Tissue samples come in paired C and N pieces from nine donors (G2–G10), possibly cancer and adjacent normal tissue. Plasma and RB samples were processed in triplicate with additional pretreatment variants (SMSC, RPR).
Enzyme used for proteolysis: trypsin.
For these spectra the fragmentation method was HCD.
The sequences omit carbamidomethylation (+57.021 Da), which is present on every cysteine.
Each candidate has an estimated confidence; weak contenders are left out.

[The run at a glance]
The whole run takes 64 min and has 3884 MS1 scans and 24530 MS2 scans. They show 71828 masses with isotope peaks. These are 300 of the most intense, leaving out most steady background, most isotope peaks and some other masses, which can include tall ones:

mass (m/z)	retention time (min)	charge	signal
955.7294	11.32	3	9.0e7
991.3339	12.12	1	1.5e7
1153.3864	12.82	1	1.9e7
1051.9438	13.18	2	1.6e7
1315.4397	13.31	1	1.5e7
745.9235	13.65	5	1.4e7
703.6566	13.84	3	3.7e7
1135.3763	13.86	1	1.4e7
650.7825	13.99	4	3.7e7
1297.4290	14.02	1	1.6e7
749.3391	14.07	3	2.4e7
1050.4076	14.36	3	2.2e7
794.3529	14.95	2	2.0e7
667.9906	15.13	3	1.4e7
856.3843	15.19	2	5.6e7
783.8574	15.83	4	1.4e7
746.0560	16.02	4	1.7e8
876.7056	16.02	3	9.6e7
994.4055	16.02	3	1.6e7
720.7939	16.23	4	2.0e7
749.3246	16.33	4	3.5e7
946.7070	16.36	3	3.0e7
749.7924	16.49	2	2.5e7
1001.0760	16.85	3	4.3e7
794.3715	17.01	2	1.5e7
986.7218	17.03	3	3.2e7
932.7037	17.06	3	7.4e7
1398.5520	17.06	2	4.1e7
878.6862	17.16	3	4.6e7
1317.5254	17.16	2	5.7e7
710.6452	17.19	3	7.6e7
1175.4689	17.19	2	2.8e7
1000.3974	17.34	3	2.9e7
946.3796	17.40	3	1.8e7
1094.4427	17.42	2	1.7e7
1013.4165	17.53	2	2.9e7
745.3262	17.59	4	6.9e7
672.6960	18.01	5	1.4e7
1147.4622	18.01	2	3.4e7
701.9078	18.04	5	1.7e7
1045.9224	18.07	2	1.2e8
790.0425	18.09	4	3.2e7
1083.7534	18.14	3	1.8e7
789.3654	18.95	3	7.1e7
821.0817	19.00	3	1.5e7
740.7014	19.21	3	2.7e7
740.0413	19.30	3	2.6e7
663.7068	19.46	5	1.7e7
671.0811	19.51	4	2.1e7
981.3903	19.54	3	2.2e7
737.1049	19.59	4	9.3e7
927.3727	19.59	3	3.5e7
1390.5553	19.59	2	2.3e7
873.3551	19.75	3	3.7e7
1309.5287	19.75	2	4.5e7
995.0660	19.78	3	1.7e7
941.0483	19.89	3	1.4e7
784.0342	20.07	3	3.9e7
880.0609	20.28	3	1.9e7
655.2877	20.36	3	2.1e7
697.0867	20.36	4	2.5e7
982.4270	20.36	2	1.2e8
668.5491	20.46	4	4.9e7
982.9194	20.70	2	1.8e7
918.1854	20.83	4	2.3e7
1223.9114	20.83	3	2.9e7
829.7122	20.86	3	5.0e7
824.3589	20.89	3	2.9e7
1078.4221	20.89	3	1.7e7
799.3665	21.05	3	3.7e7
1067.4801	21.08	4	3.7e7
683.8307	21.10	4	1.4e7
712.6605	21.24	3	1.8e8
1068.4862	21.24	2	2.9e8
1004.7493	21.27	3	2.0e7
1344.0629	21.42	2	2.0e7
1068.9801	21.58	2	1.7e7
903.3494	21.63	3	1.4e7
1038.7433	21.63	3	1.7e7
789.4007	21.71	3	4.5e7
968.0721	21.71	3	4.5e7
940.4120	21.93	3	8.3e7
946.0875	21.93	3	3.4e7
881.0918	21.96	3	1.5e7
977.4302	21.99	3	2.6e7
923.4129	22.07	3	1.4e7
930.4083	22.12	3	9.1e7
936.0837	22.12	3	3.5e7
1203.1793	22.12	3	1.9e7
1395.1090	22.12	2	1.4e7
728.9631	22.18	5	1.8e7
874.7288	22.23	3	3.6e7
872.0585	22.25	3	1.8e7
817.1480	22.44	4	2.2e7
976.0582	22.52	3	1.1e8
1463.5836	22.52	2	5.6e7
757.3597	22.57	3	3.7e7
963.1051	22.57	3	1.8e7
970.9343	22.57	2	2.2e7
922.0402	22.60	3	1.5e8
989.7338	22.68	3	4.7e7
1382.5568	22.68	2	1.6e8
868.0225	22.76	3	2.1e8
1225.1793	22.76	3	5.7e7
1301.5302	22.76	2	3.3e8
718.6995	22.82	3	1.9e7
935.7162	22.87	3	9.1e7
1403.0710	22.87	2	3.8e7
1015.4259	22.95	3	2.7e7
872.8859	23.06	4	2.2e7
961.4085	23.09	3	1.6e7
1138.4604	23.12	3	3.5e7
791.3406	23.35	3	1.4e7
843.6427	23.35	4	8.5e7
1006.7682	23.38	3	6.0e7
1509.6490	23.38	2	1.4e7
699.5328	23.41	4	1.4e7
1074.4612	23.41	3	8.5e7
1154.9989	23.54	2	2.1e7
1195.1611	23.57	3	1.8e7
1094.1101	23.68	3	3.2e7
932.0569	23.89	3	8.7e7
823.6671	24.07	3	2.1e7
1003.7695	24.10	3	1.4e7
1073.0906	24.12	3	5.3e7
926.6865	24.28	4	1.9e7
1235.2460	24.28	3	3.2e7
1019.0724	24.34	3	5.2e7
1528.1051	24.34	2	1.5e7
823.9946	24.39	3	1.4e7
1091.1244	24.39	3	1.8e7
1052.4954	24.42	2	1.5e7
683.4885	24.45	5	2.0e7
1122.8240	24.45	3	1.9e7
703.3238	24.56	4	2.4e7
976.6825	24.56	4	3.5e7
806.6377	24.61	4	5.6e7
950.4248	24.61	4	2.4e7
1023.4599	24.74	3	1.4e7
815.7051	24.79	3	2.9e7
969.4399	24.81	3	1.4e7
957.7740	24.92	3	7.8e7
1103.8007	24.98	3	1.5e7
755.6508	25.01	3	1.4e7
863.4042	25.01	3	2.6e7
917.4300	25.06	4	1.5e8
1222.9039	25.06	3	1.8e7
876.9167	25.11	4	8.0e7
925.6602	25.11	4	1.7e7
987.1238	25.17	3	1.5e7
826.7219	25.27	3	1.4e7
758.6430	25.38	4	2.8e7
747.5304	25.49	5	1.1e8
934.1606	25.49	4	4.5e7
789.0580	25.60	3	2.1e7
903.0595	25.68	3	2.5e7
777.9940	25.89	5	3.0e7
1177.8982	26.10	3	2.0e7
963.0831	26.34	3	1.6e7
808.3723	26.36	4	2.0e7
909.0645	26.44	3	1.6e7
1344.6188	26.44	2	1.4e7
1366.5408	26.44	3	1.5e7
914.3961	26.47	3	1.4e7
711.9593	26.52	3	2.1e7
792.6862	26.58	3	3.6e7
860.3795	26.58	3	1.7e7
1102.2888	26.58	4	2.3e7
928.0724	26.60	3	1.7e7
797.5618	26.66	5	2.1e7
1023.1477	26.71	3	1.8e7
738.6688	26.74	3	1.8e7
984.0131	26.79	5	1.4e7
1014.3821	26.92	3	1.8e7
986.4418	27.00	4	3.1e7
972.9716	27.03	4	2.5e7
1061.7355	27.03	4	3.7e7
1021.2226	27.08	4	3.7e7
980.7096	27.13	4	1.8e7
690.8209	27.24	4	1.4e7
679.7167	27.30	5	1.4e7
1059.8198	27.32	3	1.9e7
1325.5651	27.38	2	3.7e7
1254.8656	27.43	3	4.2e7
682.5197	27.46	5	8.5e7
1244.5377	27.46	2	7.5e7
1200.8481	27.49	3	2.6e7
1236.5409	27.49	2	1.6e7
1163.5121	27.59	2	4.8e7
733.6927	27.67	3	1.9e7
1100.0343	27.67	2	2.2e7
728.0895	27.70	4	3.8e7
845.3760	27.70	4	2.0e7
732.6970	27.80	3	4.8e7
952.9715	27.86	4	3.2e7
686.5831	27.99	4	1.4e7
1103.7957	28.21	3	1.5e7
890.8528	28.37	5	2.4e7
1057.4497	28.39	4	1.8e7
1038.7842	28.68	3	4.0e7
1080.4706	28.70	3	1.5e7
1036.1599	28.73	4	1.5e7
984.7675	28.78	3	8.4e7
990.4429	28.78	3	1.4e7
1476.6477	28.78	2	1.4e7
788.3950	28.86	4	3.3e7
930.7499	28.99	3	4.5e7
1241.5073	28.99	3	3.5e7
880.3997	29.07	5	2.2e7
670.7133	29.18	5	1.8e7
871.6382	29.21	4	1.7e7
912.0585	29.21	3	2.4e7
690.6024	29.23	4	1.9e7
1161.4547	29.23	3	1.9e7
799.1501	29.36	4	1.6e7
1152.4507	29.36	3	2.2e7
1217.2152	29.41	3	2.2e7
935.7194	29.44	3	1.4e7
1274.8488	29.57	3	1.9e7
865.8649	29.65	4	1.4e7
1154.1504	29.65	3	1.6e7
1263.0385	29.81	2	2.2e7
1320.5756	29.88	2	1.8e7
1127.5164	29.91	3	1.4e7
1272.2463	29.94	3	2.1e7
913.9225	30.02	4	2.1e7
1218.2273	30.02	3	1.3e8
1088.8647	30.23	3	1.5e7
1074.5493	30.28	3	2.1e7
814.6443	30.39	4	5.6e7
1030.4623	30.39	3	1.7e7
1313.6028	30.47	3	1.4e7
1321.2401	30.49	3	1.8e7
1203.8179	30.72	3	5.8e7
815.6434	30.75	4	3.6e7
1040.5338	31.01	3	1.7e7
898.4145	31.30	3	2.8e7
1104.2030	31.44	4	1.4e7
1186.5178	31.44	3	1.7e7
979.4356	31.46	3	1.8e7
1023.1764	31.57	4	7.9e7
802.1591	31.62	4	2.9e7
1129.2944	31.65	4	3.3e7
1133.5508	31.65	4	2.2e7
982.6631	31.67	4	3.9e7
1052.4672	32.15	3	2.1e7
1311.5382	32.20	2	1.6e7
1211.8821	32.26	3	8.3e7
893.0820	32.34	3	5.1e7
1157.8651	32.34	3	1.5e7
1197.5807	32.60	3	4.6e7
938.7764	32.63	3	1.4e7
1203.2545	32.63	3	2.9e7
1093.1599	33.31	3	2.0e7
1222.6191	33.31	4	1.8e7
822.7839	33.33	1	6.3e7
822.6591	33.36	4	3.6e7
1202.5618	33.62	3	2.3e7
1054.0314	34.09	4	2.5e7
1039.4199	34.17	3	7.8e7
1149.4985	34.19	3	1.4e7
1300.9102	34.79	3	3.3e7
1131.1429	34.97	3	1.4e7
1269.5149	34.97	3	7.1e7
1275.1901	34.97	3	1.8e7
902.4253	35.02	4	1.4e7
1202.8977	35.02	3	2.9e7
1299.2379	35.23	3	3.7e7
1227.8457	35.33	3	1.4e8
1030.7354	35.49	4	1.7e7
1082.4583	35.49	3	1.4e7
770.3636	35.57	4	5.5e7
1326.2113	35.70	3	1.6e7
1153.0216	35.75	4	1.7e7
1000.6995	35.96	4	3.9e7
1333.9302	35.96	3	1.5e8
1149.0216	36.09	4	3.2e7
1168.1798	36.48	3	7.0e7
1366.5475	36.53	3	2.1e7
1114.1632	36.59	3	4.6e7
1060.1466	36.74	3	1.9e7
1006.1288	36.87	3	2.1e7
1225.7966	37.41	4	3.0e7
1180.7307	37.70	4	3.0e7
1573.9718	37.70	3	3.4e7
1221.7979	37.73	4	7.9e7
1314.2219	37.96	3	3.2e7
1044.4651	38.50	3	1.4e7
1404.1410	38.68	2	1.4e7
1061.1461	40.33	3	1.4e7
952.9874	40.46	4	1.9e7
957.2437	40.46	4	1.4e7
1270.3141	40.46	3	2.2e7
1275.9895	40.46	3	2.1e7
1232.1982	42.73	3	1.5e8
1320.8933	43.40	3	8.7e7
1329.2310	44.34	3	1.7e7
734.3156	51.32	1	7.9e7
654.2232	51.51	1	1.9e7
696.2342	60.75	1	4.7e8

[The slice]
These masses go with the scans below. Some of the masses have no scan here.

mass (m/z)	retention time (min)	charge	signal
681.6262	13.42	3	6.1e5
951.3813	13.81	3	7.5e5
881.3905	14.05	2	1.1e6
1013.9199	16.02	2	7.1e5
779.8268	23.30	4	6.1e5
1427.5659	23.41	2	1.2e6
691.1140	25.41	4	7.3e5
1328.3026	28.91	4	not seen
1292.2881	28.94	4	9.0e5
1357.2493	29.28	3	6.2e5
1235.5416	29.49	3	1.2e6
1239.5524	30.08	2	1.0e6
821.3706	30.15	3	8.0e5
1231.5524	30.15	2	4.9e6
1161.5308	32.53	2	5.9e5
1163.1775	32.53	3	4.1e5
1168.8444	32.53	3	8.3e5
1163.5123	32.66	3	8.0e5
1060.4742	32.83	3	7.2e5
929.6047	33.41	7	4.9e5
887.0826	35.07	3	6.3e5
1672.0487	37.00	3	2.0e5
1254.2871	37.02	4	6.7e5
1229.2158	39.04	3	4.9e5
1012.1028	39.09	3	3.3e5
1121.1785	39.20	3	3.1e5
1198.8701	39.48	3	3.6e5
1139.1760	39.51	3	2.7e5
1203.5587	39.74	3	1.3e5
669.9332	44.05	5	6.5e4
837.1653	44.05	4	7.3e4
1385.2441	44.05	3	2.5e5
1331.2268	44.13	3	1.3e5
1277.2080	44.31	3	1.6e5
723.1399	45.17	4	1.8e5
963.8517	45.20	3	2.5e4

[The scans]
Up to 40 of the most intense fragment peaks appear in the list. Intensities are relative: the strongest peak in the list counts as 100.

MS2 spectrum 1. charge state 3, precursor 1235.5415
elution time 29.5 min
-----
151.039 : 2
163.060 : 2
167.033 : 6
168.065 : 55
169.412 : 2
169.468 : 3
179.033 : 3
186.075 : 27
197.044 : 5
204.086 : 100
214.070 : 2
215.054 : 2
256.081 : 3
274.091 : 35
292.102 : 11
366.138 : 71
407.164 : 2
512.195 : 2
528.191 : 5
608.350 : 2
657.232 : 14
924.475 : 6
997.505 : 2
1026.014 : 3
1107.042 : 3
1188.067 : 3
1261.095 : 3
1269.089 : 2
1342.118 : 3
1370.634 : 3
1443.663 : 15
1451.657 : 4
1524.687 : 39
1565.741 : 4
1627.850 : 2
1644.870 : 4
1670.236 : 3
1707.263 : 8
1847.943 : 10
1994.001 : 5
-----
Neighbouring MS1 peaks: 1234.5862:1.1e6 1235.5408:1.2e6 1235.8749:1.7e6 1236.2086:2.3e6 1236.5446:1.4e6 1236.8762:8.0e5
Peak labels: nothing assigned
Assignment: none found

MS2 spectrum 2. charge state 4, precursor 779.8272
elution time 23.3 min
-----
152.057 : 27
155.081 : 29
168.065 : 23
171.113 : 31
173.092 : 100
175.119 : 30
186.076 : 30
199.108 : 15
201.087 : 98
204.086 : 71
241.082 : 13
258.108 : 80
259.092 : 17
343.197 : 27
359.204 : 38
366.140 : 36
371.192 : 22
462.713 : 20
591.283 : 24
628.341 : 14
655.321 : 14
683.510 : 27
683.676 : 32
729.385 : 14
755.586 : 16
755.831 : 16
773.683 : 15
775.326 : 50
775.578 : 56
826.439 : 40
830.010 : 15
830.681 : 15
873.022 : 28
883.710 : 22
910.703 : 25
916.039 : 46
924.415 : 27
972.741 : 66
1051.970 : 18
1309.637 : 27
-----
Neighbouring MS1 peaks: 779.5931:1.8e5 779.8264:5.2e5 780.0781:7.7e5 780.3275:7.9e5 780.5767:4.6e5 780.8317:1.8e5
Peak labels:
- y1, 175.119
- y3, 359.204
- y8, 924.415
- y8(2+), 462.713
- y23(3+), 830.010
- y24(3+), 873.022
- y25(3+), 916.039
- y27(3+), 972.741
- b2, 201.087
- b3, 258.108
- b4, 371.192
- y6-98, 628.341
- y7-98, 729.385
- y8-98, 826.439
- y12-98, 1309.637
- y12-98(2+), 655.321
- y20-98(2+), 1051.970
- a2, 173.092
- a4, 343.197
- precursor-18(4+), 775.326
- precursor-17(4+), 775.578
- int. GL, 171.113
- int. PT, 199.108
- int. EE-18, 241.082
- int. EE, 259.092
Assignment: AEGLEEADTGASGCHSHPEEQPTSIS(+79.97)PSR (low); alternatively AEGLEEADTGASGCHSHPEEQPTS(+79.97)ISPSR (very low)

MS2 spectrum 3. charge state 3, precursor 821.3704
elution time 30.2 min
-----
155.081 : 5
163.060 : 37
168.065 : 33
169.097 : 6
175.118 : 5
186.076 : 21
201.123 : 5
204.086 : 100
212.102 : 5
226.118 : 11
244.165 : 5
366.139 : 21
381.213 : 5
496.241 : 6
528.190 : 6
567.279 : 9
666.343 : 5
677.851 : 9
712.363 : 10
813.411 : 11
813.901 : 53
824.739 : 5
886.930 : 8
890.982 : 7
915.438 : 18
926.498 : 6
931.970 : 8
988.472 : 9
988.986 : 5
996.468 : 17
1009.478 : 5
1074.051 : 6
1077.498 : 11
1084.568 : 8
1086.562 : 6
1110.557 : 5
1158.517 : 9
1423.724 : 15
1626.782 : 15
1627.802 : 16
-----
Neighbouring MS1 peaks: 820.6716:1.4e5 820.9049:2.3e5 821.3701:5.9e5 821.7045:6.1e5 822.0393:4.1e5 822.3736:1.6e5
Peak labels:
- y3, 381.213
- y4, 496.241
- y5, 567.279
- y6, 666.343
- y7, 813.411
- y8, 926.498
- y10, 1084.568
- b3, 226.118
- oxonium HexNAc-2H2O, 168.065
- oxonium HexNAc-H2O, 186.076
- oxonium HexNAc, 204.086
- oxonium HexHexNAc, 366.139
- oxonium Hex2HexNAc, 528.190
- Y0(2+), 712.363
- Y1(2+), 813.901
- Y1+Fuc(2+), 886.930
- Y2(2+), 915.438
- Y2+Fuc(2+), 988.472
- Y3(2+), 996.468
- Y4(2+), 1077.498
- Y5(2+), 1158.517
- Y0, 1423.724
- Y1, 1626.782
- int. GP, 155.081
- int. PN, 212.102
Assignment: AGPN(+1038.38)GTLFVADAYK (high)

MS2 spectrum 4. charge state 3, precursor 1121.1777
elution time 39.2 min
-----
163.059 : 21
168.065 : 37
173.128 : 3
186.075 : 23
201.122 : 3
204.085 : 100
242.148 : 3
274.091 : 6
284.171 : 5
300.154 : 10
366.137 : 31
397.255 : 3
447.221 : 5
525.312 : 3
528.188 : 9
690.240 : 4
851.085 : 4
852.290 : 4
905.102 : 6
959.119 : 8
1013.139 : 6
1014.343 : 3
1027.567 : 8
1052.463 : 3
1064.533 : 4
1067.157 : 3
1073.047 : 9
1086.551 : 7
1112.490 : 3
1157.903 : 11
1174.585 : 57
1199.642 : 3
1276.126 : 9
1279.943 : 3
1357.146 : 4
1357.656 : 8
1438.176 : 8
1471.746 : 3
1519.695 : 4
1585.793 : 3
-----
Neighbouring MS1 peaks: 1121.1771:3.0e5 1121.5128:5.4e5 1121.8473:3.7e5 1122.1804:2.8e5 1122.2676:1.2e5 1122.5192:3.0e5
Peak labels:
- y2, 284.171
- y3, 397.255
- y4, 525.312
- y9, 1086.551
- y10, 1199.642
- y13, 1471.746
- y14, 1585.793
- b3, 300.154
- b4, 447.221
- oxonium HexNAc-2H2O, 168.065
- oxonium HexNAc-H2O, 186.075
- oxonium HexNAc, 204.085
- oxonium HexHexNAc, 366.137
- oxonium Hex2HexNAc, 528.188
- Y2(3+), 851.085
- Y3(3+), 905.102
- Y4(3+), 959.119
- Y5(3+), 1013.139
- Y0(2+), 1073.047
- Y1(2+), 1174.585
- Y2(2+), 1276.126
- Y3(2+), 1357.146
- Y4(2+), 1438.176
- int. QL, 242.148
- Y3(2+) iso1, 1357.656
Assignment: ADIFINGSQLGEDFIQLHK plus an N-glycan near 1216 Da; its composition is open (high)

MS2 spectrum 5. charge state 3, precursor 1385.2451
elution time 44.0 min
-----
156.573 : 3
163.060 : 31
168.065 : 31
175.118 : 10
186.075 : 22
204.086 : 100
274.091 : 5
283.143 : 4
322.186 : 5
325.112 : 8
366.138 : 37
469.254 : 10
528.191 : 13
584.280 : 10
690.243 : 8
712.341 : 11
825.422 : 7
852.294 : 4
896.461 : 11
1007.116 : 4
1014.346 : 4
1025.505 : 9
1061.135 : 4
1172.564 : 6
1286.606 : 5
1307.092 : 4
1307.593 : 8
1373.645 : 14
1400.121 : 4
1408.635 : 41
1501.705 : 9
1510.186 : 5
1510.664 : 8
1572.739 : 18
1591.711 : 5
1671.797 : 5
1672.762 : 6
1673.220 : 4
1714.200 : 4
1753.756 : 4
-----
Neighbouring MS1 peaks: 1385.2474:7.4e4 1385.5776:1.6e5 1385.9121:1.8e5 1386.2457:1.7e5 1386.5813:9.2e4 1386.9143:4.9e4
Peak labels:
- y1, 175.118
- y2, 322.186
- y3, 469.254
- y4, 584.280
- y5, 712.341
- y6, 825.422
- y7, 896.461
- y8, 1025.505
- y9, 1172.564
- y10, 1286.606
- y11, 1373.645
- y12, 1501.705
- y13, 1572.739
- y14, 1671.797
- a2, 283.143
- oxonium HexNAc-2H2O, 168.065
- oxonium HexNAc-H2O, 186.075
- oxonium HexNAc, 204.086
- oxonium HexHexNAc, 366.138
- oxonium Hex2HexNAc, 528.191
- Y2(3+), 1007.116
- Y3(3+), 1061.135
- Y0(2+), 1307.092
- Y1(2+), 1408.635
- Y2(2+), 1510.186
- Y0(2+) iso1, 1307.593
Assignment: FYATNDTEVAQSNFEALQDFFR carrying about 1541 Da of N-glycan of unsettled composition (high)

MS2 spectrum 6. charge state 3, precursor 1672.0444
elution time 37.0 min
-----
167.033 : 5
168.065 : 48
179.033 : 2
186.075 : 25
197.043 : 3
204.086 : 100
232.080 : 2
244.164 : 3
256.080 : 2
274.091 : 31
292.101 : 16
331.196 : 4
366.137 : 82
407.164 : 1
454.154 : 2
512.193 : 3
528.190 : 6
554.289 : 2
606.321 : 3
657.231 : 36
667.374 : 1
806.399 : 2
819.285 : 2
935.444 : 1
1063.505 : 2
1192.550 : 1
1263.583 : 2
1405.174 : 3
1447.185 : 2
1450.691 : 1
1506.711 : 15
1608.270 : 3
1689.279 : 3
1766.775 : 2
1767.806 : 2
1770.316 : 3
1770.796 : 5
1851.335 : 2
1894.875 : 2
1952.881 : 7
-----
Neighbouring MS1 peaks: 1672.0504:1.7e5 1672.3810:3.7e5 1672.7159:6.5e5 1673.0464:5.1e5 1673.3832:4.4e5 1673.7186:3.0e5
Peak labels:
- y2, 244.164
- y3, 331.196
- y5, 606.321
- y7, 806.399
- y8, 935.444
- y9, 1063.505
- y10, 1192.550
- y11, 1263.583
- y16, 1766.775
- y17, 1894.875
- b5, 554.289
- b6, 667.374
- oxonium HexNAc-2H2O, 168.065
- oxonium HexNAc-H2O, 186.075
- oxonium HexNAc, 204.086
- oxonium NeuAc-H2O, 274.091
- oxonium NeuAc, 292.101
- oxonium HexHexNAc, 366.137
- oxonium Hex2HexNAc, 528.190
- oxonium HexHexNAcNeuAc, 657.231
- Y0(2+), 1405.174
- Y1(2+), 1506.711
- Y2(2+), 1608.270
- Y3(2+), 1689.279
- Y4(2+), 1770.316
- Y5(2+), 1851.335
Assignment: LPTQNITFQTESSVAEQEAEFQSPK, glycosylated (about 2205 Da of glycan, composition uncertain) (high)

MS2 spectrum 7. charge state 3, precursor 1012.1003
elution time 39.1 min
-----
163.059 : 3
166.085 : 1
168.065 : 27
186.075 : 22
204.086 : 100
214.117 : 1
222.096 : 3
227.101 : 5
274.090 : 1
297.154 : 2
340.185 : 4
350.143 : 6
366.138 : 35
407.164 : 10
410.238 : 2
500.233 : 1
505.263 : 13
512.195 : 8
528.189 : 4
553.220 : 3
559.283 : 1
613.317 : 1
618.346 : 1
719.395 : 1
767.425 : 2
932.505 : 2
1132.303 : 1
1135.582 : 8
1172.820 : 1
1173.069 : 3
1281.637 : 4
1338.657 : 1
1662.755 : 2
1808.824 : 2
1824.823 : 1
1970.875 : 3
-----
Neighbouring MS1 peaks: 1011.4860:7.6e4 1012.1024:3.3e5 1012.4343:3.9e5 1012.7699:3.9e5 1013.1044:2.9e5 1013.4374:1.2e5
Peak labels:
- y1, 166.085
- y4, 505.263
- y5, 618.346
- y6, 719.395
- b2, 214.117
- b7, 767.425
- b3-18, 297.154
- b4-18, 410.238
- oxonium HexNAc-2H2O, 168.065
- oxonium HexNAc-H2O, 186.075
- oxonium HexNAc, 204.086
- oxonium HexHexNAc, 366.138
- oxonium HexHexNAcFuc, 512.195
- oxonium Hex2HexNAc, 528.189
- Y0, 932.505
- Y1, 1135.582
- Y1+Fuc, 1281.637
- Y2, 1338.657
- Y4, 1662.755
- Y5, 1824.823
- int. PE, 227.101
- int. LPE, 340.185
Assignment: NVTLPEIF carrying about 2102 Da of N-glycan of unsettled composition (high)

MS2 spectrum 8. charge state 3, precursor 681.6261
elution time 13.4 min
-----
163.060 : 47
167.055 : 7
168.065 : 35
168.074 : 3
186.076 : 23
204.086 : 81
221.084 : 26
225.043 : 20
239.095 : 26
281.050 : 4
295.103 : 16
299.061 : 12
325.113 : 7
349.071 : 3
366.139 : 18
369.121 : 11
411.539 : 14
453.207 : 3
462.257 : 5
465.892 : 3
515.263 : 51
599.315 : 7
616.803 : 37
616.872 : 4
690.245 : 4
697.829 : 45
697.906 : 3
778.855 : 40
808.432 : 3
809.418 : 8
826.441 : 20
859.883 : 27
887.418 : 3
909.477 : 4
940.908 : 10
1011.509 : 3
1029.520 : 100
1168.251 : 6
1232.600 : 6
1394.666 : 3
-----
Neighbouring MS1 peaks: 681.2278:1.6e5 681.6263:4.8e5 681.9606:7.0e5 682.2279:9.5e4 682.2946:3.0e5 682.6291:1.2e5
Peak labels:
- y4, 462.257
- y5, 599.315
- oxonium HexNAc-2H2O, 168.065
- oxonium HexNAc-H2O, 186.076
- oxonium HexNAc, 204.086
- oxonium HexHexNAc, 366.139
- Y2(3+), 411.539
- Y1(2+), 515.263
- Y2(2+), 616.803
- Y3(2+), 697.829
- Y4(2+), 778.855
- Y0, 826.441
- Y5(2+), 859.883
- Y1, 1029.520
- Y2, 1232.600
- Y3, 1394.666
- int. HSLD, 453.207
Assignment: LN(+1216.42)HSLDK (high)

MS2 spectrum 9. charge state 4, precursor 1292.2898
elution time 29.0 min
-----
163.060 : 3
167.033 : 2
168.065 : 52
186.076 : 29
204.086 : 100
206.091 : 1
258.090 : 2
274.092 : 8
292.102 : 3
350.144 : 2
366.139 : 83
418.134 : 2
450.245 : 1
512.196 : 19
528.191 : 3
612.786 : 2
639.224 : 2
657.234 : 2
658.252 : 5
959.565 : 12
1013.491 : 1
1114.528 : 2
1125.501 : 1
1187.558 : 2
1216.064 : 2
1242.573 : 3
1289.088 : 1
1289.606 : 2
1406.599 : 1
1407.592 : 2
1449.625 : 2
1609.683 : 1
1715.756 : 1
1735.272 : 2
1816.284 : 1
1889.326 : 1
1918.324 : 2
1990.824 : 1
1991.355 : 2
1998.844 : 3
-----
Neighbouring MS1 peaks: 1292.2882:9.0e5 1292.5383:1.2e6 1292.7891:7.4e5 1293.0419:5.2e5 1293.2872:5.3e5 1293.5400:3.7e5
Peak labels: nothing assigned
Assignment: none found

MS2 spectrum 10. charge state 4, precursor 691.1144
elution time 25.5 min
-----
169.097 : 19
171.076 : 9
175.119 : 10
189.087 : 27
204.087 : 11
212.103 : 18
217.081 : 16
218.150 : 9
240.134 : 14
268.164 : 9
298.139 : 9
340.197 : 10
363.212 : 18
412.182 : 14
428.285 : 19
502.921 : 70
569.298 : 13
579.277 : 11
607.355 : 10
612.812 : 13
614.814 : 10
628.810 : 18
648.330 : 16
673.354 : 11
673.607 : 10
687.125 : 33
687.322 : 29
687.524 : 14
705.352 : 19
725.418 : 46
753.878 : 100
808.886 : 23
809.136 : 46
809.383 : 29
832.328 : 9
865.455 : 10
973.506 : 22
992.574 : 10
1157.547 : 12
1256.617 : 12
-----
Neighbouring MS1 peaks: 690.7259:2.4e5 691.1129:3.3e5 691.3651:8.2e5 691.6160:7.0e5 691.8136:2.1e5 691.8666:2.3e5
Peak labels:
- y2, 218.150
- y4, 428.285
- y7, 725.418
- y7(2+), 363.212
- y10, 992.574
- y27(4+), 673.354
- b2, 169.097
- b9, 832.328
- y27(4+) iso1, 673.607
Assignment: APGDSTTSDASLAQKPNKPAVPEAPIAK (low)

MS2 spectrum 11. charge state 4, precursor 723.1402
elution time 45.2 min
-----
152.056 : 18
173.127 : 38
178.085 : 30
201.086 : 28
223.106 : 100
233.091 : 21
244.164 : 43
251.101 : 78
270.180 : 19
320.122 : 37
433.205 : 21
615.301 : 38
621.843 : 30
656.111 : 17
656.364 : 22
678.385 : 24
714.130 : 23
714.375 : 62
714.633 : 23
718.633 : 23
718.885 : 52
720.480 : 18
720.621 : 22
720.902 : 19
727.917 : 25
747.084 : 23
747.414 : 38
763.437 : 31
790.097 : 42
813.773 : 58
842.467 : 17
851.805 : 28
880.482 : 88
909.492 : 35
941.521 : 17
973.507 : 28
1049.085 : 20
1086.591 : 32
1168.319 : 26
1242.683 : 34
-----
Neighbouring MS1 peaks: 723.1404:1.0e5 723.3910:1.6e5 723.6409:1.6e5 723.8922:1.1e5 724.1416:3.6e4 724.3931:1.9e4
Peak labels:
- y2, 244.164
- y6, 615.301
- y7, 714.375
- y8, 842.467
- y9, 973.507
- y10, 1086.591
- y12, 1242.683
- y12(2+), 621.843
- y13(2+), 678.385
- y14(2+), 727.917
- y15(2+), 763.437
- y19(2+), 941.521
- y21(2+), 1049.085
- y23(3+), 747.084
- y24(3+), 790.097
- y25(3+), 813.773
- y27(3+), 880.482
- y28(3+), 909.492
- b2, 251.101
- b2-18, 233.091
- b3-18, 320.122
- b4-18, 433.205
- a2, 223.106
- precursor-18(4+), 718.633
- precursor-17(4+), 718.885
- int. AE, 201.086
- int. VIG, 270.180
- y23(3+) iso1, 747.414
Assignment: YSSLAEAASKADGLAVIGVLMKVGEANPK (very high)

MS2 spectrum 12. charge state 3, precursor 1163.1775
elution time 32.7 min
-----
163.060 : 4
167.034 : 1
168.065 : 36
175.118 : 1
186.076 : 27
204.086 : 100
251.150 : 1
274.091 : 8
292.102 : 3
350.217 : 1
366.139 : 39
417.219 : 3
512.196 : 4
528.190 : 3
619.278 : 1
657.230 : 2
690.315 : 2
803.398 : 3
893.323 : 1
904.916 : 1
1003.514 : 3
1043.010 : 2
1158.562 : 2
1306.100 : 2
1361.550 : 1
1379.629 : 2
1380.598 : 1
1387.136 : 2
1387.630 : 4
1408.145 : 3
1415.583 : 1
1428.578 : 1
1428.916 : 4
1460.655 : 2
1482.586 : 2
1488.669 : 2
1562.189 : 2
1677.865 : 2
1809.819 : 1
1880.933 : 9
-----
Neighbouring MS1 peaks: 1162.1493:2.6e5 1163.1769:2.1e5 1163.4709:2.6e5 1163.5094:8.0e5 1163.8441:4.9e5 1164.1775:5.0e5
Peak labels:
- y1, 175.118
- y4, 417.219
- y6, 619.278
- y7, 690.315
- y8, 803.398
- y10, 1003.514
- oxonium HexNAc-2H2O, 168.065
- oxonium HexNAc-H2O, 186.076
- oxonium HexNAc, 204.086
- oxonium HexHexNAc, 366.139
- oxonium HexHexNAcFuc, 512.196
- oxonium Hex2HexNAc, 528.190
- Y0, 1677.865
- Y1, 1880.933
Assignment: NGIYNITVLASDQGGR, glycosylated (about 1810 Da of glycan, composition uncertain) (high)

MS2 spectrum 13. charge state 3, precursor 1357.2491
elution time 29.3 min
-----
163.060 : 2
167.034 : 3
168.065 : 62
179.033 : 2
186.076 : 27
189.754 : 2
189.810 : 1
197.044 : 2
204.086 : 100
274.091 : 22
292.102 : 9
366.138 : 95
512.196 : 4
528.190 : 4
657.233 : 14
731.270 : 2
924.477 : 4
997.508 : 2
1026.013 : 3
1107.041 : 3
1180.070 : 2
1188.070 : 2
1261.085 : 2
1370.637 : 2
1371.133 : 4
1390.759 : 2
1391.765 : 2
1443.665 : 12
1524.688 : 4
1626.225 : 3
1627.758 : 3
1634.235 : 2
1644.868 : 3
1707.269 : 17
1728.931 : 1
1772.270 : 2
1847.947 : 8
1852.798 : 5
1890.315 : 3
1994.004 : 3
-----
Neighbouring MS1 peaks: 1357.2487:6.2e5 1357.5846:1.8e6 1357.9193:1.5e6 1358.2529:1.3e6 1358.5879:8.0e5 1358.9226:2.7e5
Peak labels: nothing assigned
Assignment: no confident match

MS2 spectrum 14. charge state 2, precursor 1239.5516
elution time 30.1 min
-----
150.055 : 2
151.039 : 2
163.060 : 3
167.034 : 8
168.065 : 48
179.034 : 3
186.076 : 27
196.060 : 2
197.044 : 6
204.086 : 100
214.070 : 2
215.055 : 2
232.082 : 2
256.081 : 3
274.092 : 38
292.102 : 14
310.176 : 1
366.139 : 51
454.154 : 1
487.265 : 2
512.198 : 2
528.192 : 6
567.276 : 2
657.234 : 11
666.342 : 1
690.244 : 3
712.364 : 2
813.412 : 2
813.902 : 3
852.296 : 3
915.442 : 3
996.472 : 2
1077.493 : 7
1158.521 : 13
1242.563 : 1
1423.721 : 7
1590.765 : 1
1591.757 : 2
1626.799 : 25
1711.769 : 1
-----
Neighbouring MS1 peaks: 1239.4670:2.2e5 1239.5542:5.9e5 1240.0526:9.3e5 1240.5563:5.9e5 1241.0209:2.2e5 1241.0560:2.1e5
Peak labels:
- y2, 310.176
- y5, 567.276
- y6, 666.342
- y7, 813.412
- oxonium HexNAc-2H2O, 168.065
- oxonium HexNAc-H2O, 186.076
- oxonium HexNAc, 204.086
- oxonium HexHexNAc, 366.139
- oxonium Hex2HexNAc, 528.192
- Y0(2+), 712.364
- Y1(2+), 813.902
- Y2(2+), 915.442
- Y3(2+), 996.472
- Y4(2+), 1077.493
- Y5(2+), 1158.521
- Y0, 1423.721
- Y1, 1626.799
Assignment: AGPNGTLFVADAYK with an N-glycan of about 1054 Da, composition not settled (high)

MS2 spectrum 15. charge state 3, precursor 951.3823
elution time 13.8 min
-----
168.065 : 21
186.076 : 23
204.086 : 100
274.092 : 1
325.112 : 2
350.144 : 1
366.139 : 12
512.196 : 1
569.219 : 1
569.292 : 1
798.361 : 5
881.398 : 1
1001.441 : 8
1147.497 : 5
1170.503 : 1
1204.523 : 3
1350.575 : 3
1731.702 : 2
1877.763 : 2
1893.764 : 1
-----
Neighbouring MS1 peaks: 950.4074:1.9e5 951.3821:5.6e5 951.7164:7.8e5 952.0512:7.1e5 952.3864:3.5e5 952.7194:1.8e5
Peak labels: nothing assigned
Assignment: unidentified

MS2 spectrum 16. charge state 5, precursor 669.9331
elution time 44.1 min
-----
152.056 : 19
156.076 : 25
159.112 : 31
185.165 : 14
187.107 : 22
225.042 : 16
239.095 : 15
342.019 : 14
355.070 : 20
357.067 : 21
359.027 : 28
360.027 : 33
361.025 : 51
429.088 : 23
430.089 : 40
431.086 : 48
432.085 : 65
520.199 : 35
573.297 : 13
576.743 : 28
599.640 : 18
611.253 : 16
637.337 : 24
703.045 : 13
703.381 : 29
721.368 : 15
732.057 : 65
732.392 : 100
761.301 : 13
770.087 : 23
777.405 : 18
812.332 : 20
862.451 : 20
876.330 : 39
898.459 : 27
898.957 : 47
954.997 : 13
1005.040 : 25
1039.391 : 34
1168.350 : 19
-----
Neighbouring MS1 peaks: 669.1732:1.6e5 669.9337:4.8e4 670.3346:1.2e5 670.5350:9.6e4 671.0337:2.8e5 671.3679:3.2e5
Peak labels:
- y5, 573.297
- y13(2+), 777.405
- y15(2+), 898.459
- y16(2+), 954.997
- y18(3+), 703.045
- y19(3+), 732.057
- y22(3+), 862.451
- b6, 761.301
- b7, 876.330
- b8, 1039.391
- b8(2+), 520.199
- b9(2+), 576.743
- b7-64, 812.332
- b10-18(2+), 611.253
- y18(3+) iso1, 703.381
- y19(3+) iso1, 732.392
- y15(2+) iso1, 898.957
Assignment: RM(+15.99)PCAEDYLSVVLNQLCVLHEKTPVSDR (high)

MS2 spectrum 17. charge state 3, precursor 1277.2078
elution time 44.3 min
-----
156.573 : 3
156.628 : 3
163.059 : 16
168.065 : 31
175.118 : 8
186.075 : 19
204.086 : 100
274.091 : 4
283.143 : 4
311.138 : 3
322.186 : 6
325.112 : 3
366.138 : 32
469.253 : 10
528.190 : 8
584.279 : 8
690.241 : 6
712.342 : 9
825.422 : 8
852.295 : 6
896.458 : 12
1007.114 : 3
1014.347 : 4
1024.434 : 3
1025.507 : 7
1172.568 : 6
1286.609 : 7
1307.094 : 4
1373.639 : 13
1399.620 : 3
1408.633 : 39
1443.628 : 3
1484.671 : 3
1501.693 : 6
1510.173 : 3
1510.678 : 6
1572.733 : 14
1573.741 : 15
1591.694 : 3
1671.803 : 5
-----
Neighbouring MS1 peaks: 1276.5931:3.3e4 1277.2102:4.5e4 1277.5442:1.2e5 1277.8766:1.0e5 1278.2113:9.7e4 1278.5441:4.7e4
Peak labels:
- y1, 175.118
- y2, 322.186
- y3, 469.253
- y4, 584.279
- y5, 712.342
- y6, 825.422
- y7, 896.458
- y8, 1025.507
- y9, 1172.568
- y10, 1286.609
- y11, 1373.639
- y12, 1501.693
- y13, 1572.733
- y14, 1671.803
- b2, 311.138
- y12-17, 1484.671
- a2, 283.143
- oxonium HexNAc-2H2O, 168.065
- oxonium HexNAc-H2O, 186.075
- oxonium HexNAc, 204.086
- oxonium HexHexNAc, 366.138
- oxonium Hex2HexNAc, 528.190
- Y2(3+), 1007.114
- Y0(2+), 1307.094
- Y1(2+), 1408.633
- Y2(2+), 1510.173
- Y2(2+) iso1, 1510.678
- y13 iso1, 1573.741
Assignment: FYATNDTEVAQSNFEALQDFFR plus an N-glycan near 1216 Da; its composition is open (high)

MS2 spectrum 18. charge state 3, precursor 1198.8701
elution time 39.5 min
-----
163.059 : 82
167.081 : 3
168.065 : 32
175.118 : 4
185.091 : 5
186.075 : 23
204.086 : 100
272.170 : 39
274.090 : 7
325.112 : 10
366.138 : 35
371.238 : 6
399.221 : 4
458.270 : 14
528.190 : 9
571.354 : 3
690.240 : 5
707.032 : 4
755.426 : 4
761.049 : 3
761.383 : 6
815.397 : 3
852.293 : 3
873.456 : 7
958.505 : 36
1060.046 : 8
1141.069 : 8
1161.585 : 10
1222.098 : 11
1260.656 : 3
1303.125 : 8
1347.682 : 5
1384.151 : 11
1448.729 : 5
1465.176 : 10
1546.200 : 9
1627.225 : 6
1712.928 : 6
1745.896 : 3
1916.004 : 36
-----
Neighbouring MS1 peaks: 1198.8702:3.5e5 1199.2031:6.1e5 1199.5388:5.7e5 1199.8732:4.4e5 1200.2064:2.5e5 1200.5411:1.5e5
Peak labels:
- y1, 175.118
- y2, 272.170
- y3, 371.238
- y4, 458.270
- y5, 571.354
- y8, 958.505
- b8, 755.426
- oxonium HexNAc-2H2O, 168.065
- oxonium HexNAc-H2O, 186.075
- oxonium HexNAc, 204.086
- oxonium NeuAc-H2O, 274.090
- oxonium HexHexNAc, 366.138
- oxonium Hex2HexNAc, 528.190
- Y2(3+), 707.032
- Y3(3+), 761.049
- Y2(2+), 1060.046
- Y3(2+), 1141.069
- Y4(2+), 1222.098
- Y5(2+), 1303.125
- Y0, 1712.928
- Y1, 1916.004
- int. PS-18, 167.081
- int. PS, 185.091
- int. PSLT, 399.221
- Y3(3+) iso1, 761.383
Assignment: GLPSLTSVSWNISVPR plus an N-glycan near 1882 Da; its composition is open (high)

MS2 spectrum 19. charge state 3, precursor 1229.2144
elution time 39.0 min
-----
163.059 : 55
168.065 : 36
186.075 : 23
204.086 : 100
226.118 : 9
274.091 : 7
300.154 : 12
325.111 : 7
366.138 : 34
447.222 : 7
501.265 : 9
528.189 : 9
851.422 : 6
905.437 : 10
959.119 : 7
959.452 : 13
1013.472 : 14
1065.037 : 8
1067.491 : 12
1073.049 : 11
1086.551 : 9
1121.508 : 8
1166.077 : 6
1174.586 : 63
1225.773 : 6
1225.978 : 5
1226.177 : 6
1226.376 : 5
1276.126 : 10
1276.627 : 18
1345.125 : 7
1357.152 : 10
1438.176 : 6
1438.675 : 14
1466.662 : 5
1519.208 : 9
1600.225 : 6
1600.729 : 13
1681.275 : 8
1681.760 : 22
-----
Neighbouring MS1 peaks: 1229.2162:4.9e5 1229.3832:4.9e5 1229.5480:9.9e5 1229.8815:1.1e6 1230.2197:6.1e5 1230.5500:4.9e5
Peak labels: nothing assigned
Assignment: no confident match

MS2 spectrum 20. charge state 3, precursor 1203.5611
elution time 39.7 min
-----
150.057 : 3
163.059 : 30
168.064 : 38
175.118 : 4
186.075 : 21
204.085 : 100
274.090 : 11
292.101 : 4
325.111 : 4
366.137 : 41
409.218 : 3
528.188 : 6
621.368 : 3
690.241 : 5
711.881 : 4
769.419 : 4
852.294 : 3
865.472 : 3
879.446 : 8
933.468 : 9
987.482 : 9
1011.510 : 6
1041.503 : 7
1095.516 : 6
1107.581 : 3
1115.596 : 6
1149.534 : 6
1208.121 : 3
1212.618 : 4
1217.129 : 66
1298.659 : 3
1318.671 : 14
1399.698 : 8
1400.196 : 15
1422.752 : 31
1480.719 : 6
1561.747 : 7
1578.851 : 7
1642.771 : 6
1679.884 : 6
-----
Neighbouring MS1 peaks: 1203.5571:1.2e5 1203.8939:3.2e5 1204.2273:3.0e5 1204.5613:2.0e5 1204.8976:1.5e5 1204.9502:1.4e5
Peak labels:
- y1, 175.118
- y3, 409.218
- y5, 621.368
- y10, 1212.618
- y12, 1422.752
- y12(2+), 711.881
- y14, 1578.851
- y15, 1679.884
- oxonium HexNAc-2H2O, 168.064
- oxonium HexNAc-H2O, 186.075
- oxonium HexNAc, 204.085
- oxonium HexHexNAc, 366.137
- oxonium Hex2HexNAc, 528.188
- Y2(3+), 879.446
- Y3(3+), 933.468
- Y4(3+), 987.482
- Y5(3+), 1041.503
- Y0(2+), 1115.596
- Y1(2+), 1217.129
- Y2(2+), 1318.671
- Y3(2+), 1399.698
- Y4(2+), 1480.719
- Y5(2+), 1561.747
- Y3(2+) iso1, 1400.196
Assignment: LNVSHTGVPLGEEYILVFSR with an N-glycan of about 1378 Da, composition not settled (high)

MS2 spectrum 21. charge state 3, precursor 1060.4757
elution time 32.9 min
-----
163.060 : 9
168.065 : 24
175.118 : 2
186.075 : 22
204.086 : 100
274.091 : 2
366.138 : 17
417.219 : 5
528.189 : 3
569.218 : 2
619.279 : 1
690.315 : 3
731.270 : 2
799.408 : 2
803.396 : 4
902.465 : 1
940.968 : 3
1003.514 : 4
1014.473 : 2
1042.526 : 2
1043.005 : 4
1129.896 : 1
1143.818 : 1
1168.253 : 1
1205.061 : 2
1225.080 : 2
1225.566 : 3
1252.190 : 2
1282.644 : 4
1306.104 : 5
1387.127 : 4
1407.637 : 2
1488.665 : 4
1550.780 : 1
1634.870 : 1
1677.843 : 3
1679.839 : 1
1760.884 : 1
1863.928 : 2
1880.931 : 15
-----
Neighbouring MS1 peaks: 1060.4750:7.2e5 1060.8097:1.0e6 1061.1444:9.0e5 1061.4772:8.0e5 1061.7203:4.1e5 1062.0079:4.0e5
Peak labels:
- y1, 175.118
- y4, 417.219
- y6, 619.279
- y7, 690.315
- y8, 803.396
- y9, 902.465
- y10, 1003.514
- oxonium HexNAc-2H2O, 168.065
- oxonium HexNAc-H2O, 186.075
- oxonium HexNAc, 204.086
- oxonium HexHexNAc, 366.138
- oxonium Hex2HexNAc, 528.189
- Y1(2+), 940.968
- Y0, 1677.843
- Y1, 1880.931
Assignment: NGIYNITVLASDQGGR carrying about 1502 Da of N-glycan of unsettled composition (high)

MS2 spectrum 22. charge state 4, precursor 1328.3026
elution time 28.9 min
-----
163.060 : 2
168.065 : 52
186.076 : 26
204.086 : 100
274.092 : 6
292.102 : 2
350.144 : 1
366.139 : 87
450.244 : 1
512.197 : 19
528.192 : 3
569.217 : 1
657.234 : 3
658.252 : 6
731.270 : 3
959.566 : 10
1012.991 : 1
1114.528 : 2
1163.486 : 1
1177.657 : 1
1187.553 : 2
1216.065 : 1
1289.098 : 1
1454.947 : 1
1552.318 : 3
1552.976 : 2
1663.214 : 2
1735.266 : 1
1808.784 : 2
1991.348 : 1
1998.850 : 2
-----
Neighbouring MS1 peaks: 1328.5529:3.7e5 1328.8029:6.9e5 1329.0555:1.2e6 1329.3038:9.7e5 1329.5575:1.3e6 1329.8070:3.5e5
Peak labels: nothing assigned
Assignment: unidentified

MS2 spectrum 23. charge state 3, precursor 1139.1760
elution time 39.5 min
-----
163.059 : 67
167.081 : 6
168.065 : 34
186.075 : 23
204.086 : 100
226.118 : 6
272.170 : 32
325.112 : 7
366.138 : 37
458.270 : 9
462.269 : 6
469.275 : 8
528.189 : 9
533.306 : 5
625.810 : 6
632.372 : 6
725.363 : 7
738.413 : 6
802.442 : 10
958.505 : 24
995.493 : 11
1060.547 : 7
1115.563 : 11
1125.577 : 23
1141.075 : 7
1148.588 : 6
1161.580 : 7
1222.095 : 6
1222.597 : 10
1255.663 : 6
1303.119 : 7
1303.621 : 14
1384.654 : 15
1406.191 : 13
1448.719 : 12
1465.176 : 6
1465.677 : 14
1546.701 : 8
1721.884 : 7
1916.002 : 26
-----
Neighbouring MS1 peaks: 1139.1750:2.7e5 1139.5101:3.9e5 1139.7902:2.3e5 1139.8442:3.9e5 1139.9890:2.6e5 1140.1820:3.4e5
Peak labels:
- y2, 272.170
- y4, 458.270
- y8, 958.505
- b12, 1255.663
- b11-17, 1125.577
- oxonium HexNAc-2H2O, 168.065
- oxonium HexNAc-H2O, 186.075
- oxonium HexNAc, 204.086
- oxonium HexHexNAc, 366.138
- oxonium Hex2HexNAc, 528.189
- Y3(2+), 1141.075
- Y4(2+), 1222.095
- Y5(2+), 1303.119
- Y1, 1916.002
- Y4(2+) iso1, 1222.597
- Y5(2+) iso1, 1303.621
Assignment: GLPSLTSVSWN(+1702.58)ISVPR (high)

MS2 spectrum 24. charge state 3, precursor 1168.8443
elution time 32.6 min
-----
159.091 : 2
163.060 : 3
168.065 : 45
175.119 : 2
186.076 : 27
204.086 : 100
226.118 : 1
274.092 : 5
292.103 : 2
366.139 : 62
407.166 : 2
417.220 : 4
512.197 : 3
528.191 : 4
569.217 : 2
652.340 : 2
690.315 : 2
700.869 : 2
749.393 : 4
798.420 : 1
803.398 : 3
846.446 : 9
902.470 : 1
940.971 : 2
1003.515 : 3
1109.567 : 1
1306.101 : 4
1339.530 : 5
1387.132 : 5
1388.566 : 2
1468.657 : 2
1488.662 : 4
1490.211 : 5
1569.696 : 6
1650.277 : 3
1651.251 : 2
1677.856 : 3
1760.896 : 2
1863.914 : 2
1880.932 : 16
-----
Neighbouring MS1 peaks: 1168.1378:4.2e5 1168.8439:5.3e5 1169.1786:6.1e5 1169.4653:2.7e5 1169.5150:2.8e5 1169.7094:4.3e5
Peak labels:
- y1, 175.119
- y4, 417.220
- y7, 690.315
- y8, 803.398
- y9, 902.470
- y10, 1003.515
- oxonium HexNAc-2H2O, 168.065
- oxonium HexNAc-H2O, 186.076
- oxonium HexNAc, 204.086
- oxonium HexHexNAc, 366.139
- oxonium Hex2HexNAc, 528.191
- Y1(2+), 940.971
- Y0, 1677.856
- Y1, 1880.932
Assignment: NGIYNITVLASDQGGR with an N-glycan of about 1826 Da, composition not settled, taking the precursor as the M+1 isotope peak (high)

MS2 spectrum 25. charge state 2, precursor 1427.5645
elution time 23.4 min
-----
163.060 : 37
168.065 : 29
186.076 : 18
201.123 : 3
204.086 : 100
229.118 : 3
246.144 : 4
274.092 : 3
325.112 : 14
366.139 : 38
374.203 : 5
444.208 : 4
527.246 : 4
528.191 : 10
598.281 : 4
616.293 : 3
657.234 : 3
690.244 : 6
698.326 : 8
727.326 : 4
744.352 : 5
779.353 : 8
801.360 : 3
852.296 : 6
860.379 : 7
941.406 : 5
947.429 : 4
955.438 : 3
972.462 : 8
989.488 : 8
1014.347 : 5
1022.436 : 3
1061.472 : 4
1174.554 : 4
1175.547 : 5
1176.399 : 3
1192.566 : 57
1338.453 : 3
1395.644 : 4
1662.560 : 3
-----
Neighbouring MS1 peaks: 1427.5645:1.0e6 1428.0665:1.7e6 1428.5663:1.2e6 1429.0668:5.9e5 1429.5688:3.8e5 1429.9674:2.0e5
Peak labels: nothing assigned
Assignment: no confident match

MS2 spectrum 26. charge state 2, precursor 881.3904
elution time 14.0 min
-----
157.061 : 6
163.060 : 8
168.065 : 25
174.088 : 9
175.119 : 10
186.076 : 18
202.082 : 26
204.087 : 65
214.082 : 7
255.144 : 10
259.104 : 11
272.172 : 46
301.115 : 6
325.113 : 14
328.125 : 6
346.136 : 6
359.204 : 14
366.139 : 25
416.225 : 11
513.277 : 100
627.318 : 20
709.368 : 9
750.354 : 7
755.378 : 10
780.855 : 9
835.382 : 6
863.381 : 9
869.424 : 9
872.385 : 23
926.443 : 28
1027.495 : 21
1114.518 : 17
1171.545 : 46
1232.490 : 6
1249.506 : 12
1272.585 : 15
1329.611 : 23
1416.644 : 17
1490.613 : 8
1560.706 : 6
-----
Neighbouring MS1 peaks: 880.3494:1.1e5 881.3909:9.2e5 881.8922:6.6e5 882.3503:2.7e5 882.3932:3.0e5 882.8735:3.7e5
Peak labels:
- y1, 175.119
- y2, 272.172
- y5, 513.277
- y13, 1416.644
- b4, 346.136
- b12, 1249.506
- b15, 1490.613
- y2-17, 255.144
- b3-18, 214.082
- b4-18, 328.125
- precursor-18(2+), 872.385
- int. GSN, 259.104
Assignment: SGSNWGRGSNMN(+0.98)SGPPR (moderate)

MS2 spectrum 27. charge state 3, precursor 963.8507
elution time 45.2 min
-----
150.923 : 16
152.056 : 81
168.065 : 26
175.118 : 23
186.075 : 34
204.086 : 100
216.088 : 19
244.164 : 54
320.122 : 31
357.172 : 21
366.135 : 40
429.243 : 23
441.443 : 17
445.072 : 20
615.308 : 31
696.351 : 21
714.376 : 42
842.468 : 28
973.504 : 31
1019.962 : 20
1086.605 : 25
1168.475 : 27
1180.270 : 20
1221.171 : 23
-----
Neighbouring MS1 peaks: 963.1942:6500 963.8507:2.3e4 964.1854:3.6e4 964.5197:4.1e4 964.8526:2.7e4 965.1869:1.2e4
Same neutral mass as scan 11, at another charge and at about the same time. The peaks in common include that scan's y2, y6, y7, y8, y9 and y10.
Peak labels:
- y2, 244.164
- y4, 429.243
- y6, 615.308
- y7, 714.376
- y8, 842.468
- y9, 973.504
- y10, 1086.605
- y7-18, 696.351
- b3-18, 320.122
- int. ADGL, 357.172
Assignment: YSSLAEAASKADGLAVIGVLMKVGEANPK (high)

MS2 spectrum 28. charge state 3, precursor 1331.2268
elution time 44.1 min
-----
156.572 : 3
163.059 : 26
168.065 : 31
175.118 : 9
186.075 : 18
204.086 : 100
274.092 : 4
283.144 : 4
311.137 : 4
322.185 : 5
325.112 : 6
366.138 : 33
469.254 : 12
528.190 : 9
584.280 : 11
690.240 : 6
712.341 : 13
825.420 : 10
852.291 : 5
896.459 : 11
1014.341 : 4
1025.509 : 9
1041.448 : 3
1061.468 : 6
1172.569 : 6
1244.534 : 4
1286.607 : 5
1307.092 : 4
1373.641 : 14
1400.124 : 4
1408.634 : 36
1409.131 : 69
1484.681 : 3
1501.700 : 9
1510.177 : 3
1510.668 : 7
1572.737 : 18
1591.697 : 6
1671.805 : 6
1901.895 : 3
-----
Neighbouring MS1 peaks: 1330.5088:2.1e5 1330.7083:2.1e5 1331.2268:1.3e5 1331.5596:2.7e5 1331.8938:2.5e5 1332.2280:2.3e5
Peak labels:
- y1, 175.118
- y2, 322.185
- y3, 469.254
- y4, 584.280
- y5, 712.341
- y6, 825.420
- y7, 896.459
- y8, 1025.509
- y9, 1172.569
- y10, 1286.607
- y11, 1373.641
- y12, 1501.700
- y13, 1572.737
- y14, 1671.805
- y16, 1901.895
- b2, 311.137
- b9, 1041.448
- y12-17, 1484.681
- a2, 283.144
- oxonium HexNAc-2H2O, 168.065
- oxonium HexNAc-H2O, 186.075
- oxonium HexNAc, 204.086
- oxonium HexHexNAc, 366.138
- oxonium Hex2HexNAc, 528.190
- Y0(2+), 1307.092
- Y1(2+), 1408.634
- Y2(2+), 1510.177
- Y1(2+) iso1, 1409.131
- Y2(2+) iso1, 1510.668
Assignment: FYATNDTEVAQSNFEALQDFFR with an N-glycan of about 1378 Da, composition not settled (high)

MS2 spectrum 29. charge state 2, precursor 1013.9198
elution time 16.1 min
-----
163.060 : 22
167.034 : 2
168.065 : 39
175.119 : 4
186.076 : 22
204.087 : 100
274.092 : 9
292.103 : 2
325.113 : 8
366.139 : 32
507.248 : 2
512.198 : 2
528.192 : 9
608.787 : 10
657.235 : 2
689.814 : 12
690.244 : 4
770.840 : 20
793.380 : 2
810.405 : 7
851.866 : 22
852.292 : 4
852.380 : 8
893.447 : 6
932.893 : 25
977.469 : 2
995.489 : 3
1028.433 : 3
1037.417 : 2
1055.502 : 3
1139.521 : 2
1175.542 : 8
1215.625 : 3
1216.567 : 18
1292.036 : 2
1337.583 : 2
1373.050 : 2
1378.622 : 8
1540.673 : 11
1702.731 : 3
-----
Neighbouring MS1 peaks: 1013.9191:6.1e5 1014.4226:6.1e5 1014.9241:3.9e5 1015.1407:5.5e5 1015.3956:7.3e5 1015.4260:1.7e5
Peak labels: nothing assigned
Assignment: no confident match

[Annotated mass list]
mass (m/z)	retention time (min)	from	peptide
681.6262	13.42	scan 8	LN(+1216.42)HSLDK
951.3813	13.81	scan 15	unassigned
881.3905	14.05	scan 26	SGSNWGRGSNMN(+0.98)SGPPR (uncertain)
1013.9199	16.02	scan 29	unassigned
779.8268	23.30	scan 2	AEGLEEADTGASGCHSHPEEQPTSIS(+79.97)PSR (site uncertain)
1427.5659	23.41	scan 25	unassigned
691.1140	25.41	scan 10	APGDSTTSDASLAQKPNKPAVPEAPIAK (uncertain)
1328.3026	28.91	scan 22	unassigned
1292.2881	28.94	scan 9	unassigned
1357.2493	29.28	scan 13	unassigned
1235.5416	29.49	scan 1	unassigned
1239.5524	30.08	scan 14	AGPNGTLFVADAYK carrying about 1054 Da of N-glycan of unsettled composition
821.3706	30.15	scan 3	AGPN(+1038.38)GTLFVADAYK
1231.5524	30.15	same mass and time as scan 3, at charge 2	AGPN(+1038.38)GTLFVADAYK
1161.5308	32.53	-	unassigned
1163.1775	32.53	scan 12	NGIYNITVLASDQGGR carrying about 1810 Da of N-glycan of unsettled composition
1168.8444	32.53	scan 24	NGIYNITVLASDQGGR, glycosylated (about 1826 Da of glycan, composition uncertain), taking the precursor as the M+1 isotope peak
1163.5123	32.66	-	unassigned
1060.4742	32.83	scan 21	NGIYNITVLASDQGGR, glycosylated (about 1502 Da of glycan, composition uncertain)
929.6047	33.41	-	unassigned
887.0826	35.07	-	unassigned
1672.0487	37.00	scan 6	LPTQNITFQTESSVAEQEAEFQSPK with an N-glycan of about 2205 Da, composition not settled
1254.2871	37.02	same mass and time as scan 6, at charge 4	LPTQNITFQTESSVAEQEAEFQSPK, glycosylated (about 2205 Da of glycan, composition uncertain)
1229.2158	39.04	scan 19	unassigned
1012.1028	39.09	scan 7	NVTLPEIF carrying about 2102 Da of N-glycan of unsettled composition
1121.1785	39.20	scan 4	ADIFINGSQLGEDFIQLHK carrying about 1216 Da of N-glycan of unsettled composition
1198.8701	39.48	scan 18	GLPSLTSVSWNISVPR carrying about 1882 Da of N-glycan of unsettled composition
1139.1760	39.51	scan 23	GLPSLTSVSWN(+1702.58)ISVPR
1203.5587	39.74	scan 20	LNVSHTGVPLGEEYILVFSR, glycosylated (about 1378 Da of glycan, composition uncertain)
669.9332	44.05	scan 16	RM(+15.99)PCAEDYLSVVLNQLCVLHEKTPVSDR
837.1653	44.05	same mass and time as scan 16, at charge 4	RM(+15.99)PCAEDYLSVVLNQLCVLHEKTPVSDR
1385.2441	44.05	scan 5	FYATNDTEVAQSNFEALQDFFR with an N-glycan of about 1541 Da, composition not settled
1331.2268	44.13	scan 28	FYATNDTEVAQSNFEALQDFFR with an N-glycan of about 1378 Da, composition not settled
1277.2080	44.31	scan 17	FYATNDTEVAQSNFEALQDFFR plus an N-glycan near 1216 Da; its composition is open
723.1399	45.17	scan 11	YSSLAEAASKADGLAVIGVLMKVGEANPK
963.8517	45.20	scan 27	YSSLAEAASKADGLAVIGVLMKVGEANPK